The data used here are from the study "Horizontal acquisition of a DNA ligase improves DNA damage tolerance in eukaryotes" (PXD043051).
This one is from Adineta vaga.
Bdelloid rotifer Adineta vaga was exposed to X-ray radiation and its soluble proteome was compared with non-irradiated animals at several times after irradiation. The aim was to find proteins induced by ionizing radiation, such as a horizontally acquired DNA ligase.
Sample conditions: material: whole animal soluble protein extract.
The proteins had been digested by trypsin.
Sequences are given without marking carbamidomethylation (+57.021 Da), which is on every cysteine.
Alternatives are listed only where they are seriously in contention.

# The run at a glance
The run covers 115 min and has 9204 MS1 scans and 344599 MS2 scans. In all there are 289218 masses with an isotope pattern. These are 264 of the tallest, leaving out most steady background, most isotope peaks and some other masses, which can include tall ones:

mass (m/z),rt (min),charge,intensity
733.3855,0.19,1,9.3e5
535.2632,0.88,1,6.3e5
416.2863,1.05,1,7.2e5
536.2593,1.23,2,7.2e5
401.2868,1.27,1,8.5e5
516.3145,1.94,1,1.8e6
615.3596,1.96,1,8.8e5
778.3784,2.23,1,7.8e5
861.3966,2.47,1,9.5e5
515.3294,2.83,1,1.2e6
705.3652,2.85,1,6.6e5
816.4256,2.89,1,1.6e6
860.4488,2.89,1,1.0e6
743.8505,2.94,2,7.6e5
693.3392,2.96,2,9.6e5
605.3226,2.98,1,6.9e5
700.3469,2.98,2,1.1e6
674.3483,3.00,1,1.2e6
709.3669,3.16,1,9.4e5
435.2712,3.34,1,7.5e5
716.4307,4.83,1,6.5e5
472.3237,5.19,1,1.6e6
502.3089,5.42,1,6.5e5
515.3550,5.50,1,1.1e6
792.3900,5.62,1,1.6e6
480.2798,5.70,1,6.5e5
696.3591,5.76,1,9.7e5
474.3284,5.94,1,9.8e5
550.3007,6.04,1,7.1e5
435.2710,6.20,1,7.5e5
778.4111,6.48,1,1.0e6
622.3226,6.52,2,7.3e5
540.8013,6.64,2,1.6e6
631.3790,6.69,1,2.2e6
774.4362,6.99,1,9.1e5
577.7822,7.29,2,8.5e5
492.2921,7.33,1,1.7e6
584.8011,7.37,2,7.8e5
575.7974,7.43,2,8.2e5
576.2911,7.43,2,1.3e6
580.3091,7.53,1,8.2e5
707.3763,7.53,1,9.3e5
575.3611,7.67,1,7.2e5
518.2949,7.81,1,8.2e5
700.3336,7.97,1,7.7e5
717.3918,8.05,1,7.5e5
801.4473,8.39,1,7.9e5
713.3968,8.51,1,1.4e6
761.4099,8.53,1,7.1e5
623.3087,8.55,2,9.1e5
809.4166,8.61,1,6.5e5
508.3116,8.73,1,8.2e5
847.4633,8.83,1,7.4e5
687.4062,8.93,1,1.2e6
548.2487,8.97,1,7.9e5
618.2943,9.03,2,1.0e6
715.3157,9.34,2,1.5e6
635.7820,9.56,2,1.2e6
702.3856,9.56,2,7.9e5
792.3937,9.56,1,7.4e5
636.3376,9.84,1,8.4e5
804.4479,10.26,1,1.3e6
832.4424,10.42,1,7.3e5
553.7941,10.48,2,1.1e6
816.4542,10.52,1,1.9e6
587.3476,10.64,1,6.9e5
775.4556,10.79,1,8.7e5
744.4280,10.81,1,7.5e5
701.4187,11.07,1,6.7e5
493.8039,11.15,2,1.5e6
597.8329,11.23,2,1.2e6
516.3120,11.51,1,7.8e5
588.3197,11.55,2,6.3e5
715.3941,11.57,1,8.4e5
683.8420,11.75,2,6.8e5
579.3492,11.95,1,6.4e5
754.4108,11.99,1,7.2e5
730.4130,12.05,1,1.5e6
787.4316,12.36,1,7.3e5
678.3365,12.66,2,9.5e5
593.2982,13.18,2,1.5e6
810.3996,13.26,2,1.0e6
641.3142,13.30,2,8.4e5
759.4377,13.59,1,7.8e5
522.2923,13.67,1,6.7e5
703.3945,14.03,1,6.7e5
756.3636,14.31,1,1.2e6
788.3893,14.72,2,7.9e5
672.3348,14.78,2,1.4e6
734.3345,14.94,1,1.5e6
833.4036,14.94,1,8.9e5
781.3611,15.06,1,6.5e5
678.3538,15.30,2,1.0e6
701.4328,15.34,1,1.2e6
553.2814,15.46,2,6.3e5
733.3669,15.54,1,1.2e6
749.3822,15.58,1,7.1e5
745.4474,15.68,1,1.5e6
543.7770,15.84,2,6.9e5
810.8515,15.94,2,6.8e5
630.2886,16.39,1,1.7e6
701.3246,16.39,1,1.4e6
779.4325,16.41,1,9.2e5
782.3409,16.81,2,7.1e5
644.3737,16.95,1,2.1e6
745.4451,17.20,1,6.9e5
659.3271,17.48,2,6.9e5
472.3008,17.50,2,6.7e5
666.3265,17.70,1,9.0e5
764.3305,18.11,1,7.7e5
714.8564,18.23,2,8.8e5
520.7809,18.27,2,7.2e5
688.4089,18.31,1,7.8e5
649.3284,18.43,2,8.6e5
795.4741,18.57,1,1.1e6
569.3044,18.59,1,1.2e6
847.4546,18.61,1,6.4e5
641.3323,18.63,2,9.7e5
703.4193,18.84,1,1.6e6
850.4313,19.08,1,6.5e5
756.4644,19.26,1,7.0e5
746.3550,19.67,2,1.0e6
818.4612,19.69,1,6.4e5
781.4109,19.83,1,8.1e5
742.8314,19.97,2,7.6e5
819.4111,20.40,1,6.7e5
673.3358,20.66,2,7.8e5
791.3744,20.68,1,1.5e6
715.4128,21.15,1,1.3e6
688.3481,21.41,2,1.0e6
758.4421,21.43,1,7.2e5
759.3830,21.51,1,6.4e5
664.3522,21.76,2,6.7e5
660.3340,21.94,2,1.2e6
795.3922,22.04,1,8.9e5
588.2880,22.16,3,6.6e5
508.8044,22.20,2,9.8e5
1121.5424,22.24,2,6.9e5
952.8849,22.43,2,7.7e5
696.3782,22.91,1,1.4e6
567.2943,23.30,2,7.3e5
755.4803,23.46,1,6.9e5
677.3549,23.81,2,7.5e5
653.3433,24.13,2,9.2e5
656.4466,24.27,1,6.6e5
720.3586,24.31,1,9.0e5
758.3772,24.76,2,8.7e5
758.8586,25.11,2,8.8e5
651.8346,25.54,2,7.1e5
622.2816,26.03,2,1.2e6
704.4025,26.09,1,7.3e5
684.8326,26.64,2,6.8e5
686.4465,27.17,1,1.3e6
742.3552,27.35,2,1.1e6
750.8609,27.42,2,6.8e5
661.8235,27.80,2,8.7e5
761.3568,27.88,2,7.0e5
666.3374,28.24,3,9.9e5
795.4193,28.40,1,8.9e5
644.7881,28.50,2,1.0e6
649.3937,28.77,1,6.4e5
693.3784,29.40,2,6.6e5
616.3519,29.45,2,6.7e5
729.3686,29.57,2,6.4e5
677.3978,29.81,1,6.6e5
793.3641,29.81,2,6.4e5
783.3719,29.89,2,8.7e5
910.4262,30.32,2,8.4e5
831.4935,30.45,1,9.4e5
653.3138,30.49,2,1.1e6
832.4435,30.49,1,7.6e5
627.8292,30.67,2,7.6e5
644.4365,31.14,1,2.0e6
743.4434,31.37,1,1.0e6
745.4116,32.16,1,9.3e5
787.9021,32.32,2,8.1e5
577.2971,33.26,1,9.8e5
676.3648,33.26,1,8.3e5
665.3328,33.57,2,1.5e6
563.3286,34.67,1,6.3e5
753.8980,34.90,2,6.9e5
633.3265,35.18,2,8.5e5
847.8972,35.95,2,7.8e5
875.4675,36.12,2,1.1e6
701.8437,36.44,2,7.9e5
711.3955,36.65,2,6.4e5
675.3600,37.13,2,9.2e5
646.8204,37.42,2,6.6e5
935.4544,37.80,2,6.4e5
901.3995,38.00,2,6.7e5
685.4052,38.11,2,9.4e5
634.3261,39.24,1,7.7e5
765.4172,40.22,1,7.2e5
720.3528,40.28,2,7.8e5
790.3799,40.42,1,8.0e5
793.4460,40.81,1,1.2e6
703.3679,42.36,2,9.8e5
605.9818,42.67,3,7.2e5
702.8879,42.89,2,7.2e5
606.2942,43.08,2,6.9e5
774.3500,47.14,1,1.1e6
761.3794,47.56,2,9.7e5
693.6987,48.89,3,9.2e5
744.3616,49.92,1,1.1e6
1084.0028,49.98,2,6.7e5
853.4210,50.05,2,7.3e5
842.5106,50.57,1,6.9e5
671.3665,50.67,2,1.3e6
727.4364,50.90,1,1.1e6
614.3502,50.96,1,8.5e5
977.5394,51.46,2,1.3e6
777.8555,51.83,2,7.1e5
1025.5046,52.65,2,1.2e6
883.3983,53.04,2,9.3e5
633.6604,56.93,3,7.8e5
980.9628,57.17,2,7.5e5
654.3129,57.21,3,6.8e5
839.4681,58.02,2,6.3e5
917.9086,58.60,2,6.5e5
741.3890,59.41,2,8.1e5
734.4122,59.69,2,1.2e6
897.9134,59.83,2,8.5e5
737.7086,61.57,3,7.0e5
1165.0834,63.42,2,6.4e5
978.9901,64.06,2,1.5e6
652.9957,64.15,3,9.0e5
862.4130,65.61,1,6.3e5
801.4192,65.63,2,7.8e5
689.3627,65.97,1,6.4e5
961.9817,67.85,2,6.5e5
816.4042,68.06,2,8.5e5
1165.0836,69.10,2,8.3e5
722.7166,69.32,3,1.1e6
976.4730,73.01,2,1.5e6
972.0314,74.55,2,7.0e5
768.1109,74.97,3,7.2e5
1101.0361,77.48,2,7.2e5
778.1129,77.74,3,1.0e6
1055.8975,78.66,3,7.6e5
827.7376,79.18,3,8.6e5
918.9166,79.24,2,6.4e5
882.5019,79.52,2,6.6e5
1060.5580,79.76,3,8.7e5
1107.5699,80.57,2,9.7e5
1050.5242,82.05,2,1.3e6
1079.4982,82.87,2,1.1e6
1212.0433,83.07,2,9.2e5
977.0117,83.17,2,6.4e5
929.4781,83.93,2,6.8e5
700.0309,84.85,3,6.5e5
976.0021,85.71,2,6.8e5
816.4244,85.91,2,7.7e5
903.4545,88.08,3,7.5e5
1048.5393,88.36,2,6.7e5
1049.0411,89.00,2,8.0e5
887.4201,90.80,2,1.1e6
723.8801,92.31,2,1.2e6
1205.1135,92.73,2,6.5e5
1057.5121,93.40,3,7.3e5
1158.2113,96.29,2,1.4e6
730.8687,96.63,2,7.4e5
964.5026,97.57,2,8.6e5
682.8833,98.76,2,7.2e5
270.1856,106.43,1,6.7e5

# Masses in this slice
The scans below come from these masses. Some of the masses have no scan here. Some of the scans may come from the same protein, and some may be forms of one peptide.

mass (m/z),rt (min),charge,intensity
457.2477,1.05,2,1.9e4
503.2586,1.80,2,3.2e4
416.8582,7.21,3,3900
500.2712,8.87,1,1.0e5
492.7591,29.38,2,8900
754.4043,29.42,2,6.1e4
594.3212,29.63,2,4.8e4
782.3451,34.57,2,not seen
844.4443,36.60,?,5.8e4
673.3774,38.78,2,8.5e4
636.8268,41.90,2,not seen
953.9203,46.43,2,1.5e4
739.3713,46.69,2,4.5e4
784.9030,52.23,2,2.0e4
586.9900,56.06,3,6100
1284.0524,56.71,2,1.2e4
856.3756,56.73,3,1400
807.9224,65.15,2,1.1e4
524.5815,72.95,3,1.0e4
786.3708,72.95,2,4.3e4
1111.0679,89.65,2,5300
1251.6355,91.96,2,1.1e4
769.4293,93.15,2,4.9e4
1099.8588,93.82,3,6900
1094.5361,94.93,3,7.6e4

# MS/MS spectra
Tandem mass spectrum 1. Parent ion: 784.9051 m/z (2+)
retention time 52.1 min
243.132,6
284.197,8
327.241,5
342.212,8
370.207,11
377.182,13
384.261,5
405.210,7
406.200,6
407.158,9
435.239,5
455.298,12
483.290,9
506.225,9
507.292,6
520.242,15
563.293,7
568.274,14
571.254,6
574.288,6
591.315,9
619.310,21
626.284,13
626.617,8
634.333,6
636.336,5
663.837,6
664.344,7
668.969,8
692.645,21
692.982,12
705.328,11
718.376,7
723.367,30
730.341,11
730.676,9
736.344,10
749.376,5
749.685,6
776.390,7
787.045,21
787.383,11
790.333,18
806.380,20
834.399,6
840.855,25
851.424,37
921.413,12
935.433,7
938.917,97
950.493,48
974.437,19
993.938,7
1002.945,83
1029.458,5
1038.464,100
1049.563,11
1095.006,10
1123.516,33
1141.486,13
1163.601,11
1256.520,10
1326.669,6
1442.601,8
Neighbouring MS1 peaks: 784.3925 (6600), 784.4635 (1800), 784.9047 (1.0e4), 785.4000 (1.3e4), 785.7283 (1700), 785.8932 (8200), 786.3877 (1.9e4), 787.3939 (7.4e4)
Match: IEYNVVQSENFVK
Estimated confidence: firm
Also possible: n/a
Protein: a variant or close relative of t-SNARE coiled-coil homology domain-containing protein (BJG266_LOCUS14139, A0A815XSC6, Adineta steineri)
Ion assignments: 243.132 -> b2, 377.182 -> internal YNV, 406.200 -> b3, 407.158 -> internal EYN, 506.225 -> internal EYNV, 507.292 -> y4, 520.242 -> b4, 591.315 -> a5, 619.310 -> b5, 636.336 -> y5, 663.837 -> y11^2+, 664.344 -> y11^2+ iso1, 718.376 -> b6, 723.367 -> y6, 776.390 -> precursor-17^2+, 834.399 -> y7-17, 851.424 -> y7, 950.493 -> y8, 1049.563 -> y9, 1163.601 -> y10, 1326.669 -> y11

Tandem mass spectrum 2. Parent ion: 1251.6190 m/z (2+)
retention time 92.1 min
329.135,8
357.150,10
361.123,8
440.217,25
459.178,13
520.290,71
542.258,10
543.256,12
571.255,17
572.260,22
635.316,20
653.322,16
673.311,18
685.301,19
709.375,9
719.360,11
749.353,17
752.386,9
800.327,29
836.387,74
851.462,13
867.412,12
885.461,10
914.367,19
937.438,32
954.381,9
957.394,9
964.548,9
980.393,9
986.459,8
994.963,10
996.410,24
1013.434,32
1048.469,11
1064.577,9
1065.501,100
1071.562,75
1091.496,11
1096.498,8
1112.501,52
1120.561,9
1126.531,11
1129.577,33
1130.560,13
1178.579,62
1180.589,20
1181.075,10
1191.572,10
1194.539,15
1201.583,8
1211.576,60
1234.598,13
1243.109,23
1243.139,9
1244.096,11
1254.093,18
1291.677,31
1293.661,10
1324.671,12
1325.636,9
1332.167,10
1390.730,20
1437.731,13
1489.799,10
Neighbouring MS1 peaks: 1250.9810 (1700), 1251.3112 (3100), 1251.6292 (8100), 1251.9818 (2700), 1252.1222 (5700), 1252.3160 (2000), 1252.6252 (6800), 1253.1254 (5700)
Match: NMDPLNDNVVVLLQTSNDPFTR
Estimated confidence: firm
Also possible: n/a
Protein: Myosin heavy chain (KXQ929_LOCUS11227, A0A818UV41, Adineta steineri)
Ion assignments: 361.123 -> b3, 440.217 -> internal DPLN, 520.290 -> y4, 543.256 -> a5, 571.255 -> b5, 635.316 -> y5, 653.322 -> internal PLNDNV, 685.301 -> b6, 749.353 -> y6, 800.327 -> b7, 836.387 -> y7, 914.367 -> b8, 937.438 -> y8, 996.410 -> b9-17, 1013.434 -> b9, 1048.469 -> y9-17, 1065.501 -> y9, 1071.562 -> y19^2+, 1112.501 -> b10, 1120.561 -> y20-17^2+, 1178.579 -> y10, 1194.539 -> b11-17, 1211.576 -> b11, 1243.109 -> precursor-17^2+, 1291.677 -> y11, 1324.671 -> b12, 1390.730 -> y12, 1437.731 -> b13, 1489.799 -> y13

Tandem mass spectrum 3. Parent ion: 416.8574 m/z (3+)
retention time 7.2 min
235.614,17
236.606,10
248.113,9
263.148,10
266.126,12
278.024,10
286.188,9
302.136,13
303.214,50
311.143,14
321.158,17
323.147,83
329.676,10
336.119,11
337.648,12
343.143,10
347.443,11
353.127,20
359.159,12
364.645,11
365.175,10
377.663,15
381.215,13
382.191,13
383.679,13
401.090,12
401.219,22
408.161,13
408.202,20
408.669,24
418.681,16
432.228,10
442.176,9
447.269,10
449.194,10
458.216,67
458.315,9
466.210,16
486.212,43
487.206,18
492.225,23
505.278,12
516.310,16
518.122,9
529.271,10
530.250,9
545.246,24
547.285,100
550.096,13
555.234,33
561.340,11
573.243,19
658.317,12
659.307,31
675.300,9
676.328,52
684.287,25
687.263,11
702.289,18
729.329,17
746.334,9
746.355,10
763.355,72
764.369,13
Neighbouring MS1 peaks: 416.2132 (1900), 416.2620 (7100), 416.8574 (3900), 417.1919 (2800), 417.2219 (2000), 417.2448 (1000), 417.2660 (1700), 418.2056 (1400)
Match: unassigned

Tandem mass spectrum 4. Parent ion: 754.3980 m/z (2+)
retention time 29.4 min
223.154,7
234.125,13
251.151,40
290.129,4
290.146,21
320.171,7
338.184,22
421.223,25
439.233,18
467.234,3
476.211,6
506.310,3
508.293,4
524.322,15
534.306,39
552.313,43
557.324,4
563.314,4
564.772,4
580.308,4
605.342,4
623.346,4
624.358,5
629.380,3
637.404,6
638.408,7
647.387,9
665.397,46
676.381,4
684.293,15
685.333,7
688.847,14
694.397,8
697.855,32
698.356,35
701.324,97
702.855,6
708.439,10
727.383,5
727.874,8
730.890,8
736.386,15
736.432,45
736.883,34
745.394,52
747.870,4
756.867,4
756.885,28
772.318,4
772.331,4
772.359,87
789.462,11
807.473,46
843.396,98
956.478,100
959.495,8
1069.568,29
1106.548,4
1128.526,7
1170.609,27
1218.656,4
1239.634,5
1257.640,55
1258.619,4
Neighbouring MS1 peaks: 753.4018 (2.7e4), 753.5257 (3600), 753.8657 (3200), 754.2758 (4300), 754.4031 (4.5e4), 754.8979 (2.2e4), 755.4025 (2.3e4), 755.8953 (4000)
Match: LHSTILAAPQADDR
Estimated confidence: firm
Also possible: n/a
Protein: t-SNARE coiled-coil homology domain-containing protein (BJG266_LOCUS14139, A0A815XSC6, Adineta steineri)
Ion assignments: 223.154 -> a2, 251.151 -> b2, 290.146 -> y2, 320.171 -> b3-18, 338.184 -> b3, 421.223 -> b4-18, 439.233 -> b4, 476.211 -> y4, 524.322 -> a5, 534.306 -> b5-18, 552.313 -> b5, 637.404 -> a6, 647.387 -> b6-18, 665.397 -> b6, 684.293 -> y6-17, 688.847 -> y13-18^2+, 697.855 -> y13^2+, 698.356 -> y13^2+ iso1, 701.324 -> y6, 708.439 -> a7, 736.432 -> b7, 745.394 -> precursor-18^2+, 772.359 -> y7, 789.462 -> b8-18, 807.473 -> b8, 843.396 -> y8, 956.478 -> y9, 1069.568 -> y10, 1170.609 -> y11, 1218.656 -> b12, 1239.634 -> y12-18, 1257.640 -> y12

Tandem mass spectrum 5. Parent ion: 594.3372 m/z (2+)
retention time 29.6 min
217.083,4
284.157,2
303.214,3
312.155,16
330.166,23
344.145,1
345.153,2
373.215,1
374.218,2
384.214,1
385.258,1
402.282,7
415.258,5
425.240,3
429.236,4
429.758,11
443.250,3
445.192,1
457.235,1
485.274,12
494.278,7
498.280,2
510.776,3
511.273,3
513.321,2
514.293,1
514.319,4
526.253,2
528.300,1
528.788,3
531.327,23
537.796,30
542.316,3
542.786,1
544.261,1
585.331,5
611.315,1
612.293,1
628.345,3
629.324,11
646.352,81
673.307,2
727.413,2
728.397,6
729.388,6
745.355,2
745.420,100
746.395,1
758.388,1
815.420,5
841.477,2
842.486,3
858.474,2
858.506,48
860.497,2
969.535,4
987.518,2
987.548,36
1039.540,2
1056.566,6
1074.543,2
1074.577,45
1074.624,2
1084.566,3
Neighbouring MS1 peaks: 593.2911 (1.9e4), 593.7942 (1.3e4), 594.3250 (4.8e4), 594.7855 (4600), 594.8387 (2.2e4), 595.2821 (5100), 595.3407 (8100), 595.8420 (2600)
Match: ISELVDEVKR
Estimated confidence: firm
Also possible: n/a
Protein: t-SNARE coiled-coil homology domain-containing protein (BJG266_LOCUS14139, A0A815XSC6, Adineta steineri)
Ion assignments: 217.083 -> internal SE, 303.214 -> y2, 312.155 -> b3-18, 330.166 -> b3, 344.145 -> internal VDE, 373.215 -> y6^2+, 385.258 -> y3-17, 402.282 -> y3, 415.258 -> a4, 425.240 -> b4-18, 429.236 -> internal SELV, 429.758 -> y7^2+, 443.250 -> b4, 485.274 -> y8-18^2+, 494.278 -> y8^2+, 498.280 -> b9-18^2+, 513.321 -> y4-18, 514.293 -> y4-17, 528.788 -> y9-18^2+, 531.327 -> y4, 537.796 -> y9^2+, 542.316 -> b5, 585.331 -> precursor-18^2+, 628.345 -> y5-18, 629.324 -> y5-17, 646.352 -> y5, 727.413 -> y6-18, 728.397 -> y6-17, 745.420 -> y6, 841.477 -> y7-17, 858.506 -> y7, 969.535 -> y8-18, 987.548 -> y8, 1056.566 -> y9-18, 1074.577 -> y9

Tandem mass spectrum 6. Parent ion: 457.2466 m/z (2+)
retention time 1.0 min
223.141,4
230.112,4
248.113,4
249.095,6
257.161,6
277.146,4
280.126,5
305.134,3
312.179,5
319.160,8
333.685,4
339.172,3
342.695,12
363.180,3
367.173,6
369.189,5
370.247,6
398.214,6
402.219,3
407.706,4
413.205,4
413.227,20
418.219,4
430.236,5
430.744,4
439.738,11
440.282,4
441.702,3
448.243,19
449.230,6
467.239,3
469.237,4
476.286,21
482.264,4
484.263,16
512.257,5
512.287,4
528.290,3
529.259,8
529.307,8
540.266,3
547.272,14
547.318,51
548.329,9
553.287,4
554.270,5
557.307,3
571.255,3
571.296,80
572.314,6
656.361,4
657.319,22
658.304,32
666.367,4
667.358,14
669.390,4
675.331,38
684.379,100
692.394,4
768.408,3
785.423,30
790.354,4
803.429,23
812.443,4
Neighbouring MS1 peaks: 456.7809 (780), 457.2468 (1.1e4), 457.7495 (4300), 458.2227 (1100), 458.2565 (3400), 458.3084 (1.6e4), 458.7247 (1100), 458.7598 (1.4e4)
Match: TQHATLSR
Estimated confidence: tentative
Also possible: n/a
Protein: t-SNARE coiled-coil homology domain-containing protein (BJG266_LOCUS14139, A0A815XSC6, Adineta steineri), if the peptide is right
Ion assignments: 230.112 -> b2, 333.685 -> y6-18^2+, 339.172 -> a3, 342.695 -> y6^2+, 367.173 -> b3, 398.214 -> y7-17^2+, 448.243 -> precursor-18^2+, 476.286 -> y4, 529.307 -> y5-18, 547.318 -> y5, 666.367 -> y6-18, 667.358 -> y6-17, 684.379 -> y6, 812.443 -> y7

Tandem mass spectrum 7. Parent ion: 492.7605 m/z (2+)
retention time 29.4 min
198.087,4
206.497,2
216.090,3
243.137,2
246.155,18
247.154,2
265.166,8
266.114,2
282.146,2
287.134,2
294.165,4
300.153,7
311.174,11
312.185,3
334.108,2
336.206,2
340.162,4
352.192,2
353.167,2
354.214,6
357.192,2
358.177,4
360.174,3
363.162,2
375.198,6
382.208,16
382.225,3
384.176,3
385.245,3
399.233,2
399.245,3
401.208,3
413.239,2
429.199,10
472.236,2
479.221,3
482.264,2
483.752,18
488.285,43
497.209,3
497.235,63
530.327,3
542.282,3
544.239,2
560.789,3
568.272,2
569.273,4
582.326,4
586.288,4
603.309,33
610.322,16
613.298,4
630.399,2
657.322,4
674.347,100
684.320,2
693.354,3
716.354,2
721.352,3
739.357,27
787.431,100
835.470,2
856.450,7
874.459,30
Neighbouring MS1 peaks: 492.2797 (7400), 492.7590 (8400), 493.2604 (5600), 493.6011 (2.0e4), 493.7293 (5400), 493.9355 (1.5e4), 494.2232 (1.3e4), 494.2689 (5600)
Match: QS[-18.0106]LADIEAR
Estimated confidence: fair
Also possible: n/a
Protein: t-SNARE coiled-coil homology domain-containing protein (BJG266_LOCUS14139, A0A815XSC6, Adineta steineri), if the peptide is right
Ion assignments: 198.087 -> b2, 246.155 -> y2, 300.153 -> internal LAD, 311.174 -> b3, 354.214 -> a4, 357.192 -> y3-18, 375.198 -> y3, 382.208 -> b4, 413.239 -> internal LADI, 429.199 -> internal ADIE, 479.221 -> b5-18, 483.752 -> precursor-18^2+, 488.285 -> y4, 497.235 -> b5, 582.326 -> a6, 586.288 -> y5-17, 603.309 -> y5, 610.322 -> b6, 657.322 -> y6-17, 674.347 -> y6, 721.352 -> b7-18, 739.357 -> b7, 787.431 -> y7, 856.450 -> y8

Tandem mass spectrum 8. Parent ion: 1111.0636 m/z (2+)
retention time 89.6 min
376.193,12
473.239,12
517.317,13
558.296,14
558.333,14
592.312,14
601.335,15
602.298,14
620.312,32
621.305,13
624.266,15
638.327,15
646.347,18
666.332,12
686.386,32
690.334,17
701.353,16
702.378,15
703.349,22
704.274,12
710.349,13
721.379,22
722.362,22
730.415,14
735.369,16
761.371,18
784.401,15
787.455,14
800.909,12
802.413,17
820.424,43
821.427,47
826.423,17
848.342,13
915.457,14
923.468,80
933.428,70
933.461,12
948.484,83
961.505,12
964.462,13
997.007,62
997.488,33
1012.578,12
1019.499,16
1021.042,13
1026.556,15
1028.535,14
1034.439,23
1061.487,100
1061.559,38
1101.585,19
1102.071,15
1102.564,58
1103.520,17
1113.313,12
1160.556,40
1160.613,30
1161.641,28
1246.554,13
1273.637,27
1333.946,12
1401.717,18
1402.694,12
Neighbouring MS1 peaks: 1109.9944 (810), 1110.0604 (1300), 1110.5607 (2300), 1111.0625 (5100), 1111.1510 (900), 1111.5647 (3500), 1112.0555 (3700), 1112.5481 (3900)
Match: IDFPFSIQLVQGDDEQLTR
Estimated confidence: firm
Also possible: n/a
Protein: MAM domain-containing protein (XAT740_LOCUS10681, A0A814DCW4, Adineta ricciae)
Ion assignments: 376.193 -> b3, 473.239 -> b4, 517.317 -> y4, 592.312 -> a5, 602.298 -> b5-18, 620.312 -> b5, 646.347 -> y5, 686.386 -> internal PFSIQL, 701.353 -> y12^2+, 761.371 -> y6, 802.413 -> b7-18, 820.424 -> b7, 923.468 -> y16^2+, 933.428 -> y8, 948.484 -> b8, 997.007 -> y17^2+, 1061.487 -> y9, 1061.559 -> b9, 1102.071 -> precursor-18^2+, 1102.564 -> precursor-17^2+, 1160.556 -> y10, 1273.637 -> y11, 1401.717 -> y12

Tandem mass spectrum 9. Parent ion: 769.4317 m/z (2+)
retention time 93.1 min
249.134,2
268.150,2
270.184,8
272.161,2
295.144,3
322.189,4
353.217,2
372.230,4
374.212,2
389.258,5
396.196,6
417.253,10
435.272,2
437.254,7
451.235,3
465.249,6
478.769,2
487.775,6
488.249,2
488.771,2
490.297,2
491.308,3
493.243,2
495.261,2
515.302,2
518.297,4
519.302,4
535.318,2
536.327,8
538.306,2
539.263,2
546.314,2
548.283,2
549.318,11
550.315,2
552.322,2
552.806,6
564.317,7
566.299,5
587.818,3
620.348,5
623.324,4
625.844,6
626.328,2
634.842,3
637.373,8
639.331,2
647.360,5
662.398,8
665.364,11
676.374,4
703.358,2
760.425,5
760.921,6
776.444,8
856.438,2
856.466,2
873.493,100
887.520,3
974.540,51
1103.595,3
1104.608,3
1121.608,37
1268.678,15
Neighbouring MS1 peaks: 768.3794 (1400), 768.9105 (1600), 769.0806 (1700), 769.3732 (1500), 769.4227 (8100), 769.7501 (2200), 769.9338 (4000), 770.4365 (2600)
Match: unassigned

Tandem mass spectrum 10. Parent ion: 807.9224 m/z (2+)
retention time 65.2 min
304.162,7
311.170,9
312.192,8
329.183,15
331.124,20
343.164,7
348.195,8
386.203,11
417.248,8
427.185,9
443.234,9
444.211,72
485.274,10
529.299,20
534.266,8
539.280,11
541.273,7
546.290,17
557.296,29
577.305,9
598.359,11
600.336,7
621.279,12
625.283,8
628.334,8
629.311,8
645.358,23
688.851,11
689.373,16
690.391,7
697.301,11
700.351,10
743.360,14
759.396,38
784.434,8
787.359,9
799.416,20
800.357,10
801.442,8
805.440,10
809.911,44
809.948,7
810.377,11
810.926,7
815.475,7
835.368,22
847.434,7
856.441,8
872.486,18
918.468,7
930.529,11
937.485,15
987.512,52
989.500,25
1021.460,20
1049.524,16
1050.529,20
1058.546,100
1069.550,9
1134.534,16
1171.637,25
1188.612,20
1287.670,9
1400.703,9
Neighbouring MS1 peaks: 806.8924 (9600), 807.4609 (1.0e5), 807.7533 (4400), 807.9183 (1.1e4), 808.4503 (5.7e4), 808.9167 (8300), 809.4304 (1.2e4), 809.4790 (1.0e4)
Match: LTNDIADLNVELER
Estimated confidence: firm
Also possible: n/a
Protein: Myosin heavy chain (KXQ929_LOCUS11227, A0A818UV41, Adineta steineri)
Ion assignments: 304.162 -> y2, 311.170 -> b3-18, 329.183 -> b3, 331.124 -> internal TND, 343.164 -> internal NDI, 417.248 -> y3, 427.185 -> b4-17, 444.211 -> b4, 529.299 -> a5, 539.280 -> b5-18, 546.290 -> y4, 557.296 -> b5, 600.336 -> a6, 628.334 -> b6, 645.358 -> y5, 743.360 -> b7, 759.396 -> y6, 799.416 -> precursor-17^2+, 856.441 -> b8, 872.486 -> y7, 987.512 -> y8, 1058.546 -> y9, 1069.550 -> b10, 1171.637 -> y10, 1400.703 -> y12

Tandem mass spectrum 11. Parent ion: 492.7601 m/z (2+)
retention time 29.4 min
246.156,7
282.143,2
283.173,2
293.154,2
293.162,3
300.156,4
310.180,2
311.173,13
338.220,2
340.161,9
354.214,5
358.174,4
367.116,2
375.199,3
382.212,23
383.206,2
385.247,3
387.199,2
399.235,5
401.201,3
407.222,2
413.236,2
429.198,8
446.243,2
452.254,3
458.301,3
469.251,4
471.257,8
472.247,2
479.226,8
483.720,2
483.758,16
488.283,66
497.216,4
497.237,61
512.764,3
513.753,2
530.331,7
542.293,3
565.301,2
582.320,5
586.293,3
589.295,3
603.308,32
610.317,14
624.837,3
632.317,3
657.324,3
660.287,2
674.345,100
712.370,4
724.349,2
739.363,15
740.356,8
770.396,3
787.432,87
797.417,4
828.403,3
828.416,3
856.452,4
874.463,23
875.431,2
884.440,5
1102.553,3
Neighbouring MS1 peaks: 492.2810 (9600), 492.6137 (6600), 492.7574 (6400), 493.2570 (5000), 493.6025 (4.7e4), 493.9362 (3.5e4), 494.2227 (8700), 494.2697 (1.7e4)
Match: QS[-18.0106]LADIEAR
Estimated confidence: fair
Also possible: n/a
Protein: t-SNARE coiled-coil homology domain-containing protein (BJG266_LOCUS14139, A0A815XSC6, Adineta steineri), if the peptide is right
Ion assignments: 246.156 -> y2, 283.173 -> a3, 293.154 -> y5-18^2+, 293.162 -> b3-18, 300.156 -> internal LAD, 311.173 -> b3, 354.214 -> a4, 358.174 -> y3-17, 375.199 -> y3, 382.212 -> b4, 429.198 -> internal ADIE, 471.257 -> y4-17, 479.226 -> b5-18, 483.758 -> precursor-18^2+, 488.283 -> y4, 497.237 -> b5, 586.293 -> y5-17, 603.308 -> y5, 610.317 -> b6, 657.324 -> y6-17, 674.345 -> y6, 739.363 -> b7, 770.396 -> y7-17, 787.432 -> y7, 856.452 -> y8

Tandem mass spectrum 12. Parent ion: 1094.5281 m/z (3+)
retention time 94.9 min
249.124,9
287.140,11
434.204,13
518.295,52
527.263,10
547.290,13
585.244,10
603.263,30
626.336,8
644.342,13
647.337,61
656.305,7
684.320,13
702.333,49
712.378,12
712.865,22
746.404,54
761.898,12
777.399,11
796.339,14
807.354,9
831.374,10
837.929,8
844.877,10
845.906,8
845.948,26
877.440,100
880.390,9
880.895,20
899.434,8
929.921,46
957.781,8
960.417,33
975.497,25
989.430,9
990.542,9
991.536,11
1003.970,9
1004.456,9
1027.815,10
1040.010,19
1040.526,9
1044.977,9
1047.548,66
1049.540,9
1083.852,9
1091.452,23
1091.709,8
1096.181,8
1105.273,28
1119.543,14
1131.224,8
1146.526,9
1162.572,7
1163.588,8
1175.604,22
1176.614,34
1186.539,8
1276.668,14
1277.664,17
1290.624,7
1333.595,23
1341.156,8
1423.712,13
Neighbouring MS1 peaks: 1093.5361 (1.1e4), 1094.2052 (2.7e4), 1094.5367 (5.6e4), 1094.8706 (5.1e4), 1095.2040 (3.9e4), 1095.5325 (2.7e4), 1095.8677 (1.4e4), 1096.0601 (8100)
Match: SVTEGEVEEMLESGNPAVFTQGIMVETAQAK
Estimated confidence: firm
Also possible: n/a
Protein: t-SNARE coiled-coil homology domain-containing protein (BJG266_LOCUS14139, A0A815XSC6, Adineta steineri)
Ion assignments: 249.124 -> internal FT, 434.204 -> internal FTQG, 518.295 -> y5, 585.244 -> b6-18, 603.263 -> b6, 644.342 -> internal PAVFTQ, 647.337 -> y6, 684.320 -> b7-18, 702.333 -> b7, 712.378 -> y13^2+, 746.404 -> y7, 761.898 -> y14^2+, 831.374 -> b8, 845.948 -> y16^2+, 877.440 -> y8, 960.417 -> b9, 990.542 -> y9, 1047.548 -> y10, 1091.452 -> b10, 1175.604 -> y11, 1186.539 -> b11-18, 1276.668 -> y12, 1277.664 -> y12 iso1, 1290.624 -> y24^2+, 1333.595 -> b12, 1423.712 -> y13

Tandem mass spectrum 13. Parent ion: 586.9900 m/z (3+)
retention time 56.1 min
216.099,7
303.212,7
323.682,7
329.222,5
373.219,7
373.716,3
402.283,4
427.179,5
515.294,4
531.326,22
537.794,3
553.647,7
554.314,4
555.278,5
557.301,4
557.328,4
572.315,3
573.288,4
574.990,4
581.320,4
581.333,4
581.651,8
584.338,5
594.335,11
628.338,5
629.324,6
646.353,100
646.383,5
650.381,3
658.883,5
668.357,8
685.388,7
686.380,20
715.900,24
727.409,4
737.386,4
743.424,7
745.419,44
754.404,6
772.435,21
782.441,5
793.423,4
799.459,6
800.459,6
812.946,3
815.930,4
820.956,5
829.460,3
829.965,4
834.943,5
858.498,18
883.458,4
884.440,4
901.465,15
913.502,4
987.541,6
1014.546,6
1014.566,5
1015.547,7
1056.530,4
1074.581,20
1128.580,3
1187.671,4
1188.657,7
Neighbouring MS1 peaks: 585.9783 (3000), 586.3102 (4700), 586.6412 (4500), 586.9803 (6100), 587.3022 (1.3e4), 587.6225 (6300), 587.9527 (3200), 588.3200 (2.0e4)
Against scan 5, this peptide measures about 571.29 Da heavier. The peaks in common include that scan's y4, y5, y6, y6^2+, y7, y8, y9 and y9^2+. Shifted by that mass: scan 5's b3 to 901.465 (b8 here), b4 to 1014.546 (b9 here).
Match: TNIDKISELVDEVKR
Estimated confidence: firm
Also possible: n/a
Protein: t-SNARE coiled-coil homology domain-containing protein (BJG266_LOCUS14139, A0A815XSC6, Adineta steineri)
Ion assignments: 216.099 -> b2, 303.212 -> y2, 323.682 -> y5^2+, 373.219 -> y6^2+, 402.283 -> y3, 427.179 -> b4-17, 515.294 -> y13^3+, 531.326 -> y4, 537.794 -> y9^2+, 555.278 -> b5-17, 572.315 -> b5, 581.320 -> precursor-17^3+, 581.651 -> precursor-17^3+ iso1, 594.335 -> y10^2+, 628.338 -> y5-18, 629.324 -> y5-17, 646.353 -> y5, 668.357 -> b6-17, 685.388 -> b6, 715.900 -> y12^2+, 727.409 -> y6-18, 745.419 -> y6, 754.404 -> b7-18, 820.956 -> y14-17^2+, 829.460 -> y14^2+, 829.965 -> y14^2+ iso1, 858.498 -> y7, 883.458 -> b8-18, 884.440 -> b8-17, 901.465 -> b8, 987.541 -> y8, 1014.546 -> b9, 1015.547 -> b9 iso1, 1074.581 -> y9, 1187.671 -> y10

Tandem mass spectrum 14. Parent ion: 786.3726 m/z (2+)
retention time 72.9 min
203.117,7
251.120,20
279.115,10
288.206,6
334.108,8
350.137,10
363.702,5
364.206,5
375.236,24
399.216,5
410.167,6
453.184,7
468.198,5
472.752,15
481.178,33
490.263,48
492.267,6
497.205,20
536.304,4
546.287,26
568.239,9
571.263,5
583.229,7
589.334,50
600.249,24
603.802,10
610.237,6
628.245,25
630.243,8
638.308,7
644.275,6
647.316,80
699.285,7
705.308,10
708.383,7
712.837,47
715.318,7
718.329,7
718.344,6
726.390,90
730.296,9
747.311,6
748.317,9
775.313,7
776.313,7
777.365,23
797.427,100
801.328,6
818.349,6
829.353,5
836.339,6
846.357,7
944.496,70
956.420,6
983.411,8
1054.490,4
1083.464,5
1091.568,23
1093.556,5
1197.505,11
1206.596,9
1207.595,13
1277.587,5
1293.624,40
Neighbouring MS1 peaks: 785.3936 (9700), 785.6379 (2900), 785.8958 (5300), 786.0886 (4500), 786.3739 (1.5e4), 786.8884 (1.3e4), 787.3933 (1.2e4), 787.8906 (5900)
Match: FMSDFFAHVDSLR
Estimated confidence: firm
Also possible: n/a
Protein: t-SNARE coiled-coil homology domain-containing protein (BJG266_LOCUS14139, A0A815XSC6, Adineta steineri)
Ion assignments: 251.120 -> a2, 279.115 -> b2, 288.206 -> y2, 334.108 -> internal MSD, 350.137 -> internal SDF, 363.702 -> y6^2+, 375.236 -> y3, 399.216 -> y7^2+, 453.184 -> a4, 472.752 -> y8^2+, 481.178 -> b4, 490.263 -> y4, 497.205 -> internal SDFF, 546.287 -> y9^2+, 589.334 -> y5, 600.249 -> a5, 603.802 -> y10^2+, 610.237 -> b5-18, 628.245 -> b5, 638.308 -> y11-18^2+, 647.316 -> y11^2+, 708.383 -> y6-18, 712.837 -> y12^2+, 726.390 -> y6, 775.313 -> b6, 777.365 -> precursor-18^2+, 797.427 -> y7, 846.357 -> b7, 944.496 -> y8, 983.411 -> b8, 1091.568 -> y9, 1197.505 -> b10, 1206.596 -> y10, 1207.595 -> y10 iso1, 1293.624 -> y11

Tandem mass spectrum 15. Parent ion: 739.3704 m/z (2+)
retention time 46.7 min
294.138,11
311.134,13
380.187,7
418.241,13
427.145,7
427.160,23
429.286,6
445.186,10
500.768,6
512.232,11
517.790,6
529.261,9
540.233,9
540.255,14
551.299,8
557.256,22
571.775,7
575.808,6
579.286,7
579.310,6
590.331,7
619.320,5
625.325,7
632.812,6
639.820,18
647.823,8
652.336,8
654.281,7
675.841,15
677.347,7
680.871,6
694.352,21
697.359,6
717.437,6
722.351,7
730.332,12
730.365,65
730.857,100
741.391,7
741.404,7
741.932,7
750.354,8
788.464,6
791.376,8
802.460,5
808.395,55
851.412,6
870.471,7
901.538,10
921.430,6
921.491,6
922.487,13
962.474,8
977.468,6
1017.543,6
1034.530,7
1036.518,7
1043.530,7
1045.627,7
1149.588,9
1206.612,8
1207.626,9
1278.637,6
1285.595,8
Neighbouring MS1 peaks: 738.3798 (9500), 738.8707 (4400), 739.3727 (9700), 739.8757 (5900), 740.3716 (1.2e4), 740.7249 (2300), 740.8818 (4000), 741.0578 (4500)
Match: QAEDLLNEFKDR
Estimated confidence: firm
Also possible: n/a
Protein: Myosin heavy chain (KXQ929_LOCUS11227, A0A818UV41, Adineta steineri)
Ion assignments: 311.134 -> b3-18, 418.241 -> y3, 427.145 -> b4-17, 517.790 -> y8^2+, 529.261 -> a5, 540.233 -> b5-17, 557.256 -> b5, 639.820 -> y10^2+, 652.336 -> b6-18, 694.352 -> y5, 730.365 -> precursor-18^2+, 730.857 -> precursor-17^2+, 791.376 -> y6-17, 808.395 -> y6, 1017.543 -> y8-17, 1149.588 -> y9, 1278.637 -> y10

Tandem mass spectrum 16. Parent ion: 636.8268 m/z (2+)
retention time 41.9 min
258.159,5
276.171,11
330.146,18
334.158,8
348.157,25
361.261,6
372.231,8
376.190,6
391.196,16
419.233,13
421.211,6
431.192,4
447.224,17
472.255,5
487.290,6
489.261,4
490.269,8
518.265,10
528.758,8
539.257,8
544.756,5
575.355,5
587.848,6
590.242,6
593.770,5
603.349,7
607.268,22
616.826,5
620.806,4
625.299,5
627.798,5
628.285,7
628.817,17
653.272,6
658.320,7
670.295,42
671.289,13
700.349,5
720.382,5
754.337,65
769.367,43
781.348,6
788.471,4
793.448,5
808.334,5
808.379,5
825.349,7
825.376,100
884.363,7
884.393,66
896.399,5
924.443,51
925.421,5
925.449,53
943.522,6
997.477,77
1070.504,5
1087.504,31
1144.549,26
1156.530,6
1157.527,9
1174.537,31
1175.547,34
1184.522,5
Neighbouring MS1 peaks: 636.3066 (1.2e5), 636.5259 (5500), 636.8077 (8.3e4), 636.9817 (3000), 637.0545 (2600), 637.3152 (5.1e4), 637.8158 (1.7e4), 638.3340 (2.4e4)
Match: KFIDVMNSYR
Estimated confidence: firm
Also possible: n/a
Protein: t-SNARE coiled-coil homology domain-containing protein (BJG266_LOCUS14139, A0A815XSC6, Adineta steineri)
Ion assignments: 258.159 -> b2-18, 276.171 -> b2, 361.261 -> a3, 372.231 -> b3-17, 539.257 -> y4, 575.355 -> a5, 603.349 -> b5, 653.272 -> y5-17, 670.295 -> y5, 769.367 -> y6, 884.393 -> y7, 997.477 -> y8, 1144.549 -> y9

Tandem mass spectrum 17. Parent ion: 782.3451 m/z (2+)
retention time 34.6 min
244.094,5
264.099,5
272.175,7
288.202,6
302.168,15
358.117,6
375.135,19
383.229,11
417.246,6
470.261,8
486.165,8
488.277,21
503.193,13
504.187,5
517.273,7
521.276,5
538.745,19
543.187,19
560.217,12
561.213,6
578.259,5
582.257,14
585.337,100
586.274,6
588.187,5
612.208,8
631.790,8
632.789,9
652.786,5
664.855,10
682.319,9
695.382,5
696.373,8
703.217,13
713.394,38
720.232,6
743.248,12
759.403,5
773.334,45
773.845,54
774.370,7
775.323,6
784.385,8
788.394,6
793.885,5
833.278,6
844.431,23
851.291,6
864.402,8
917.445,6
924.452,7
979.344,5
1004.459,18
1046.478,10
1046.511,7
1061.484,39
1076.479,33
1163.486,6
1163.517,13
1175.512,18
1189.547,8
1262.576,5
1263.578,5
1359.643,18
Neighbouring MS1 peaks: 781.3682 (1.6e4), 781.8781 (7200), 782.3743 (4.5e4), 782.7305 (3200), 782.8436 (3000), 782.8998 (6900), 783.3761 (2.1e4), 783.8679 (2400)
Match: QDMQGCMQPAEIR
Estimated confidence: firm
Also possible: n/a
Protein: ADP-ribosylation factor 6 (IZO911_LOCUS35818, A0A815LAP1, Adineta steineri)
Ion assignments: 244.094 -> b2, 288.202 -> y2, 375.135 -> b3, 417.246 -> y3, 486.165 -> b4-17, 488.277 -> y4, 503.193 -> b4, 543.187 -> b5-17, 560.217 -> b5, 585.337 -> y5, 586.274 -> y10-18^2+, 695.382 -> y6-18, 696.373 -> y6-17, 703.217 -> b6-17, 713.394 -> y6, 720.232 -> b6, 773.334 -> precursor-18^2+, 833.278 -> b7-18, 844.431 -> y7, 851.291 -> b7, 979.344 -> b8, 1004.459 -> y8, 1061.484 -> y9, 1189.547 -> y10

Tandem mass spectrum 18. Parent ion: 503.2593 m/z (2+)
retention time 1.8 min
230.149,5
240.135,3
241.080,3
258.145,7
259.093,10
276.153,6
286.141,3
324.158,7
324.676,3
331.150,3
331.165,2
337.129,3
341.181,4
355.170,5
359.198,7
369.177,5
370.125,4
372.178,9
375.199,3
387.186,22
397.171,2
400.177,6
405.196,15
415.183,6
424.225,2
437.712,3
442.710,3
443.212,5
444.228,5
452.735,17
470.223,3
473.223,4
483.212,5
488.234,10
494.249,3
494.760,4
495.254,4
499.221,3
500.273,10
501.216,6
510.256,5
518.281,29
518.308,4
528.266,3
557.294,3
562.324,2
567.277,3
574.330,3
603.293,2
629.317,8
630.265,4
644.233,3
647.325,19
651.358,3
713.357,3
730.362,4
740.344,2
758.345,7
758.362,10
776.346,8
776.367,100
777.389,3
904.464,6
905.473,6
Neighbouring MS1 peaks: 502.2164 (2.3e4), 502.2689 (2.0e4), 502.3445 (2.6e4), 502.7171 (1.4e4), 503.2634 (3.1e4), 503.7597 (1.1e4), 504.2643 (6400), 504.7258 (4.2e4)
Match: TKEELEEK
Estimated confidence: good
Also possible: n/a
Protein: t-SNARE coiled-coil homology domain-containing protein (BJG266_LOCUS14139, A0A815XSC6, Adineta steineri)
Ion assignments: 230.149 -> b2, 241.080 -> internal EE-18, 258.145 -> y2-18, 259.093 -> internal EE, 276.153 -> y2, 341.181 -> b3-18, 372.178 -> internal EEL, 387.186 -> y3-18, 405.196 -> y3, 452.735 -> y7^2+, 470.223 -> b4-18, 488.234 -> b4, 494.249 -> precursor-18^2+, 500.273 -> y4-18, 501.216 -> internal EELE, 518.281 -> y4, 629.317 -> y5-18, 647.325 -> y5, 730.362 -> b6, 758.362 -> y6-18, 776.367 -> y6, 904.464 -> y7, 905.473 -> y7 iso1

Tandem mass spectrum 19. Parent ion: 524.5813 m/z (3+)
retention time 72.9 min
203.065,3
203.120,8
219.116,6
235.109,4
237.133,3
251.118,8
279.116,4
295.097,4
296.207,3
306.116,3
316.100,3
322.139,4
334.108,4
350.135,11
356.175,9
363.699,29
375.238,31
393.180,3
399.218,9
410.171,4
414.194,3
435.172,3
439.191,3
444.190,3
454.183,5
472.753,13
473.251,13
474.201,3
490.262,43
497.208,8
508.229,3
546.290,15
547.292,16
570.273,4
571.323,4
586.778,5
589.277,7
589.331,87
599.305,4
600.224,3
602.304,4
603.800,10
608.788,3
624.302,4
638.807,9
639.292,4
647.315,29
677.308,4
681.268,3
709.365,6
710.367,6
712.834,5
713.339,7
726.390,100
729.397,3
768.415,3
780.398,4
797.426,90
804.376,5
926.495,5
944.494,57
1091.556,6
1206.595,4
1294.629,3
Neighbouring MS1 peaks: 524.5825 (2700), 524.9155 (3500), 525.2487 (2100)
Same neutral mass as scan 14, at another charge and at about the same time. The peaks in common include scan 14's y8, y8^2+, y9, y9^2+, y10, y10^2+, y11^2+ and y12^2+.
Match: FMSDFFAHVDSLR
Estimated confidence: firm
Also possible: n/a
Protein: t-SNARE coiled-coil homology domain-containing protein (BJG266_LOCUS14139, A0A815XSC6, Adineta steineri)
Ion assignments: 203.065 -> internal SD, 237.133 -> internal HV, 251.118 -> a2, 279.116 -> b2, 334.108 -> internal MSD, 350.135 -> internal SDF, 356.175 -> internal FAH, 363.699 -> y6^2+, 375.238 -> y3, 399.218 -> y7^2+, 410.171 -> internal DFF, 439.191 -> internal HVDS, 472.753 -> y8^2+, 473.251 -> y8^2+ iso1, 490.262 -> y4, 546.290 -> y9^2+, 571.323 -> y5-18, 589.331 -> y5, 603.800 -> y10^2+, 638.807 -> y11-17^2+, 647.315 -> y11^2+, 709.365 -> y6-17, 712.834 -> y12^2+, 713.339 -> y12^2+ iso1, 726.390 -> y6, 780.398 -> y7-17, 797.426 -> y7, 944.494 -> y8, 1091.556 -> y9, 1206.595 -> y10

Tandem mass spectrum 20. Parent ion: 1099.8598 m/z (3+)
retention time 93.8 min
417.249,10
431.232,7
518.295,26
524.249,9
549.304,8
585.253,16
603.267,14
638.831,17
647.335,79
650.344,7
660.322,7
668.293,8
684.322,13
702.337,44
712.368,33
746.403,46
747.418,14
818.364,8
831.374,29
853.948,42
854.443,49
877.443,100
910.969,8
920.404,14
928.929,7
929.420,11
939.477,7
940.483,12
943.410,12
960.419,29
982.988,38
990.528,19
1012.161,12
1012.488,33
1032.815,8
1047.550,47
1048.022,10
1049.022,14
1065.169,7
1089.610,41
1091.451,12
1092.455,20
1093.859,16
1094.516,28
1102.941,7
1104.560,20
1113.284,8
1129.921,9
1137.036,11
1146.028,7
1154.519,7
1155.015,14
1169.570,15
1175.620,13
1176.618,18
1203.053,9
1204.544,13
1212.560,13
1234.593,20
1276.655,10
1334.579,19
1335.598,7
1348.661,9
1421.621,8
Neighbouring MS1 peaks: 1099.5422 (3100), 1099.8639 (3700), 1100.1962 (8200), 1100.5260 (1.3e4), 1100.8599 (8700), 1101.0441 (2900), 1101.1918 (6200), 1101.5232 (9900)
Compared with scan 12, the neutral mass is about 16.00 Da heavier. Shared peaks include that scan's y6, y7, y8, y9, y10, y11, y12 and y13^2+. Moved by the same mass, divided by the ion's charge: scan 12's y16^2+ to 853.948.
Match: SVTEGEVEEMLESGNP[+15.9949]AVFTQGIMVETAQAK
Estimated confidence: firm
Also possible: n/a
Protein: t-SNARE coiled-coil homology domain-containing protein (BJG266_LOCUS14139, A0A815XSC6, Adineta steineri)
Ion assignments: 417.249 -> y4, 431.232 -> internal P[+15.9949]AVF, 518.295 -> y5, 585.253 -> b6-18, 603.267 -> b6, 638.831 -> y12^2+, 647.335 -> y6, 684.322 -> b7-18, 702.337 -> b7, 712.368 -> y13^2+, 746.403 -> y7, 831.374 -> b8, 853.948 -> y16^2+, 854.443 -> y16^2+ iso1, 877.443 -> y8, 910.969 -> y17^2+, 939.477 -> y18^2+, 960.419 -> b9, 982.988 -> y19^2+, 990.528 -> y9, 1047.550 -> y10, 1091.451 -> b10, 1093.859 -> precursor-18^3+, 1169.570 -> y22^2+, 1175.620 -> y11, 1176.618 -> y11 iso1, 1204.544 -> b11, 1276.655 -> y12

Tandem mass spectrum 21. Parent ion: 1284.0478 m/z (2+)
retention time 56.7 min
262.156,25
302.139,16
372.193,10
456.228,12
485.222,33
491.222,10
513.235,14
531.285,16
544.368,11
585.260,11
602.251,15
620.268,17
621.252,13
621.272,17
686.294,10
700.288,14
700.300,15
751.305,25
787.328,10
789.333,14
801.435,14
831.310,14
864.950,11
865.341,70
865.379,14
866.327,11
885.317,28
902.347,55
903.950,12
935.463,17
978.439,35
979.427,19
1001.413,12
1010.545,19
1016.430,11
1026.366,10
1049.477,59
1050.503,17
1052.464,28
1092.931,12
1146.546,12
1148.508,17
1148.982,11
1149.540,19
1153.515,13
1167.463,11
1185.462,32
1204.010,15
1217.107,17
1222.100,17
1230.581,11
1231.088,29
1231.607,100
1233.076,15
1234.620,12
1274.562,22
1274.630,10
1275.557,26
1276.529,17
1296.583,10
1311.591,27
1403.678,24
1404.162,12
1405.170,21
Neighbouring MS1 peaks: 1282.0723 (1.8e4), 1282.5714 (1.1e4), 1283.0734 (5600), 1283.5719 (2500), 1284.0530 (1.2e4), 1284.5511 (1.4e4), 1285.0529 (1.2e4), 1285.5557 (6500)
Match: AAQNAEDSDPDAAYVALNMEDNSR
Estimated confidence: firm
Also possible: n/a
Protein: t-SNARE coiled-coil homology domain-containing protein (BJG266_LOCUS14139, A0A815XSC6, Adineta steineri)
Ion assignments: 262.156 -> y2, 456.228 -> b5, 491.222 -> y4, 585.260 -> b6, 602.251 -> y5-18, 620.268 -> y5, 700.288 -> b7, 751.305 -> y6, 787.328 -> b8, 865.341 -> y7, 885.317 -> b9-17, 902.347 -> b9, 978.439 -> y8, 1049.477 -> y9, 1148.982 -> y21^2+, 1167.463 -> b12-18, 1185.462 -> b12, 1204.010 -> y22-18^2+, 1275.557 -> precursor-17^2+, 1311.591 -> y11

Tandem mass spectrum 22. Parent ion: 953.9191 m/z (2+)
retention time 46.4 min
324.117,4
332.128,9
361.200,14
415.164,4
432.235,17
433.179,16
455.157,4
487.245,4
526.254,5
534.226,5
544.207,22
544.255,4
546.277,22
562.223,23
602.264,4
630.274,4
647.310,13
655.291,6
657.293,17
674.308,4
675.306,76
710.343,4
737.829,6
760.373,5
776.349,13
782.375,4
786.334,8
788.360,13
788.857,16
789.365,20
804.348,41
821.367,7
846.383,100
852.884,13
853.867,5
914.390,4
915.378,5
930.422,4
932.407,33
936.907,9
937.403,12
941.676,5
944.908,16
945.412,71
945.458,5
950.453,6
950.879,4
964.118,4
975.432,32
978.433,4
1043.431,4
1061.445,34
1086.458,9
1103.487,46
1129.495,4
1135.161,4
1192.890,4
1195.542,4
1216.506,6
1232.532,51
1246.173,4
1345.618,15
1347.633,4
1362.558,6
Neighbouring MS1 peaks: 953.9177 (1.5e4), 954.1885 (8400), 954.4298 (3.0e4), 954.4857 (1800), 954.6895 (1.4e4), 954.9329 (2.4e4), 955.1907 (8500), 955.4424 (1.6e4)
Match: AMETELEQEGNENAWR
Estimated confidence: firm
Also possible: n/a
Protein: a variant or close relative of t-SNARE coiled-coil homology domain-containing protein (BJG266_LOCUS14139, A0A815XSC6, Adineta steineri)
Ion assignments: 332.128 -> b3, 361.200 -> y2, 415.164 -> b4-18, 432.235 -> y3, 433.179 -> b4, 534.226 -> a5, 544.207 -> b5-18, 546.277 -> y4, 562.223 -> b5, 647.310 -> a6, 657.293 -> b6-18, 675.306 -> b6, 737.829 -> y12^2+, 776.349 -> a7, 786.334 -> b7-18, 788.360 -> y13^2+, 788.857 -> y13^2+ iso1, 789.365 -> y6, 804.348 -> b7, 846.383 -> y7, 852.884 -> y14^2+, 914.390 -> b8-18, 915.378 -> b8-17, 932.407 -> b8, 944.908 -> precursor-18^2+, 945.412 -> precursor-17^2+, 975.432 -> y8, 1043.431 -> b9-18, 1061.445 -> b9, 1086.458 -> y9-17, 1103.487 -> y9, 1232.532 -> b11, 1345.618 -> y11

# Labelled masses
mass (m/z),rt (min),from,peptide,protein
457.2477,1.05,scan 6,TQHATLSR (only a guess),"t-SNARE coiled-coil homology domain-containing protein (A0A815XSC6), if the peptide is right"
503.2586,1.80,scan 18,TKEELEEK,t-SNARE coiled-coil homology domain-containing protein (A0A815XSC6)
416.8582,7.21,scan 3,no label,-
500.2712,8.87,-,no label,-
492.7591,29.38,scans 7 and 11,QS[-18.0106]LADIEAR (uncertain),"t-SNARE coiled-coil homology domain-containing protein (A0A815XSC6), if the peptide is right"
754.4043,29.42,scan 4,LHSTILAAPQADDR,t-SNARE coiled-coil homology domain-containing protein (A0A815XSC6)
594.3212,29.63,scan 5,ISELVDEVKR,t-SNARE coiled-coil homology domain-containing protein (A0A815XSC6)
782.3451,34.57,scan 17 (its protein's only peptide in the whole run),QDMQGCMQPAEIR,ADP-ribosylation factor 6 (A0A815LAP1) (rests on one peptide)
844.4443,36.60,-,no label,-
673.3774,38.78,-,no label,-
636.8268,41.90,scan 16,KFIDVMNSYR,t-SNARE coiled-coil homology domain-containing protein (A0A815XSC6)
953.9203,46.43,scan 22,AMETELEQEGNENAWR,a variant or close relative of t-SNARE coiled-coil homology domain-containing protein (A0A815XSC6)
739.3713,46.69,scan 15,QAEDLLNEFKDR,Myosin heavy chain (A0A818UV41)
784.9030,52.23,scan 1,IEYNVVQSENFVK,a variant or close relative of t-SNARE coiled-coil homology domain-containing protein (A0A815XSC6)
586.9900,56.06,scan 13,TNIDKISELVDEVKR,t-SNARE coiled-coil homology domain-containing protein (A0A815XSC6)
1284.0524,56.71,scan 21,AAQNAEDSDPDAAYVALNMEDNSR,t-SNARE coiled-coil homology domain-containing protein (A0A815XSC6)
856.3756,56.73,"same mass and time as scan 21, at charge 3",AAQNAEDSDPDAAYVALNMEDNSR,t-SNARE coiled-coil homology domain-containing protein (A0A815XSC6)
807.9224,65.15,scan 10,LTNDIADLNVELER,Myosin heavy chain (A0A818UV41)
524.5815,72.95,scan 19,FMSDFFAHVDSLR,t-SNARE coiled-coil homology domain-containing protein (A0A815XSC6)
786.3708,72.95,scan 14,FMSDFFAHVDSLR,t-SNARE coiled-coil homology domain-containing protein (A0A815XSC6)
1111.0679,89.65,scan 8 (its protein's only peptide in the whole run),IDFPFSIQLVQGDDEQLTR,MAM domain-containing protein (A0A814DCW4) (rests on one peptide)
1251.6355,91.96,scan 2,NMDPLNDNVVVLLQTSNDPFTR,Myosin heavy chain (A0A818UV41)
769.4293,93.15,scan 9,no label,-
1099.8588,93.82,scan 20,SVTEGEVEEMLESGNP[+15.9949]AVFTQGIMVETAQAK,t-SNARE coiled-coil homology domain-containing protein (A0A815XSC6)
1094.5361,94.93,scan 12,SVTEGEVEEMLESGNPAVFTQGIMVETAQAK,t-SNARE coiled-coil homology domain-containing protein (A0A815XSC6)

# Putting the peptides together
- Scans 1, 4, 5, 12, 13, 14, 16, 18, 19, 20, 21 and 22: 10 peptides of t-SNARE coiled-coil homology domain-containing protein (BJG266_LOCUS14139, A0A815XSC6, Adineta steineri) or of its close relatives. Scans 6, 7 and 11 may belong here too.
- Scans 2, 10 and 15: 3 peptides of Myosin heavy chain (KXQ929_LOCUS11227, A0A818UV41, Adineta steineri). These scans cover residues 627-648, 1370-1381 and 1453-1466 of its 2019 residues.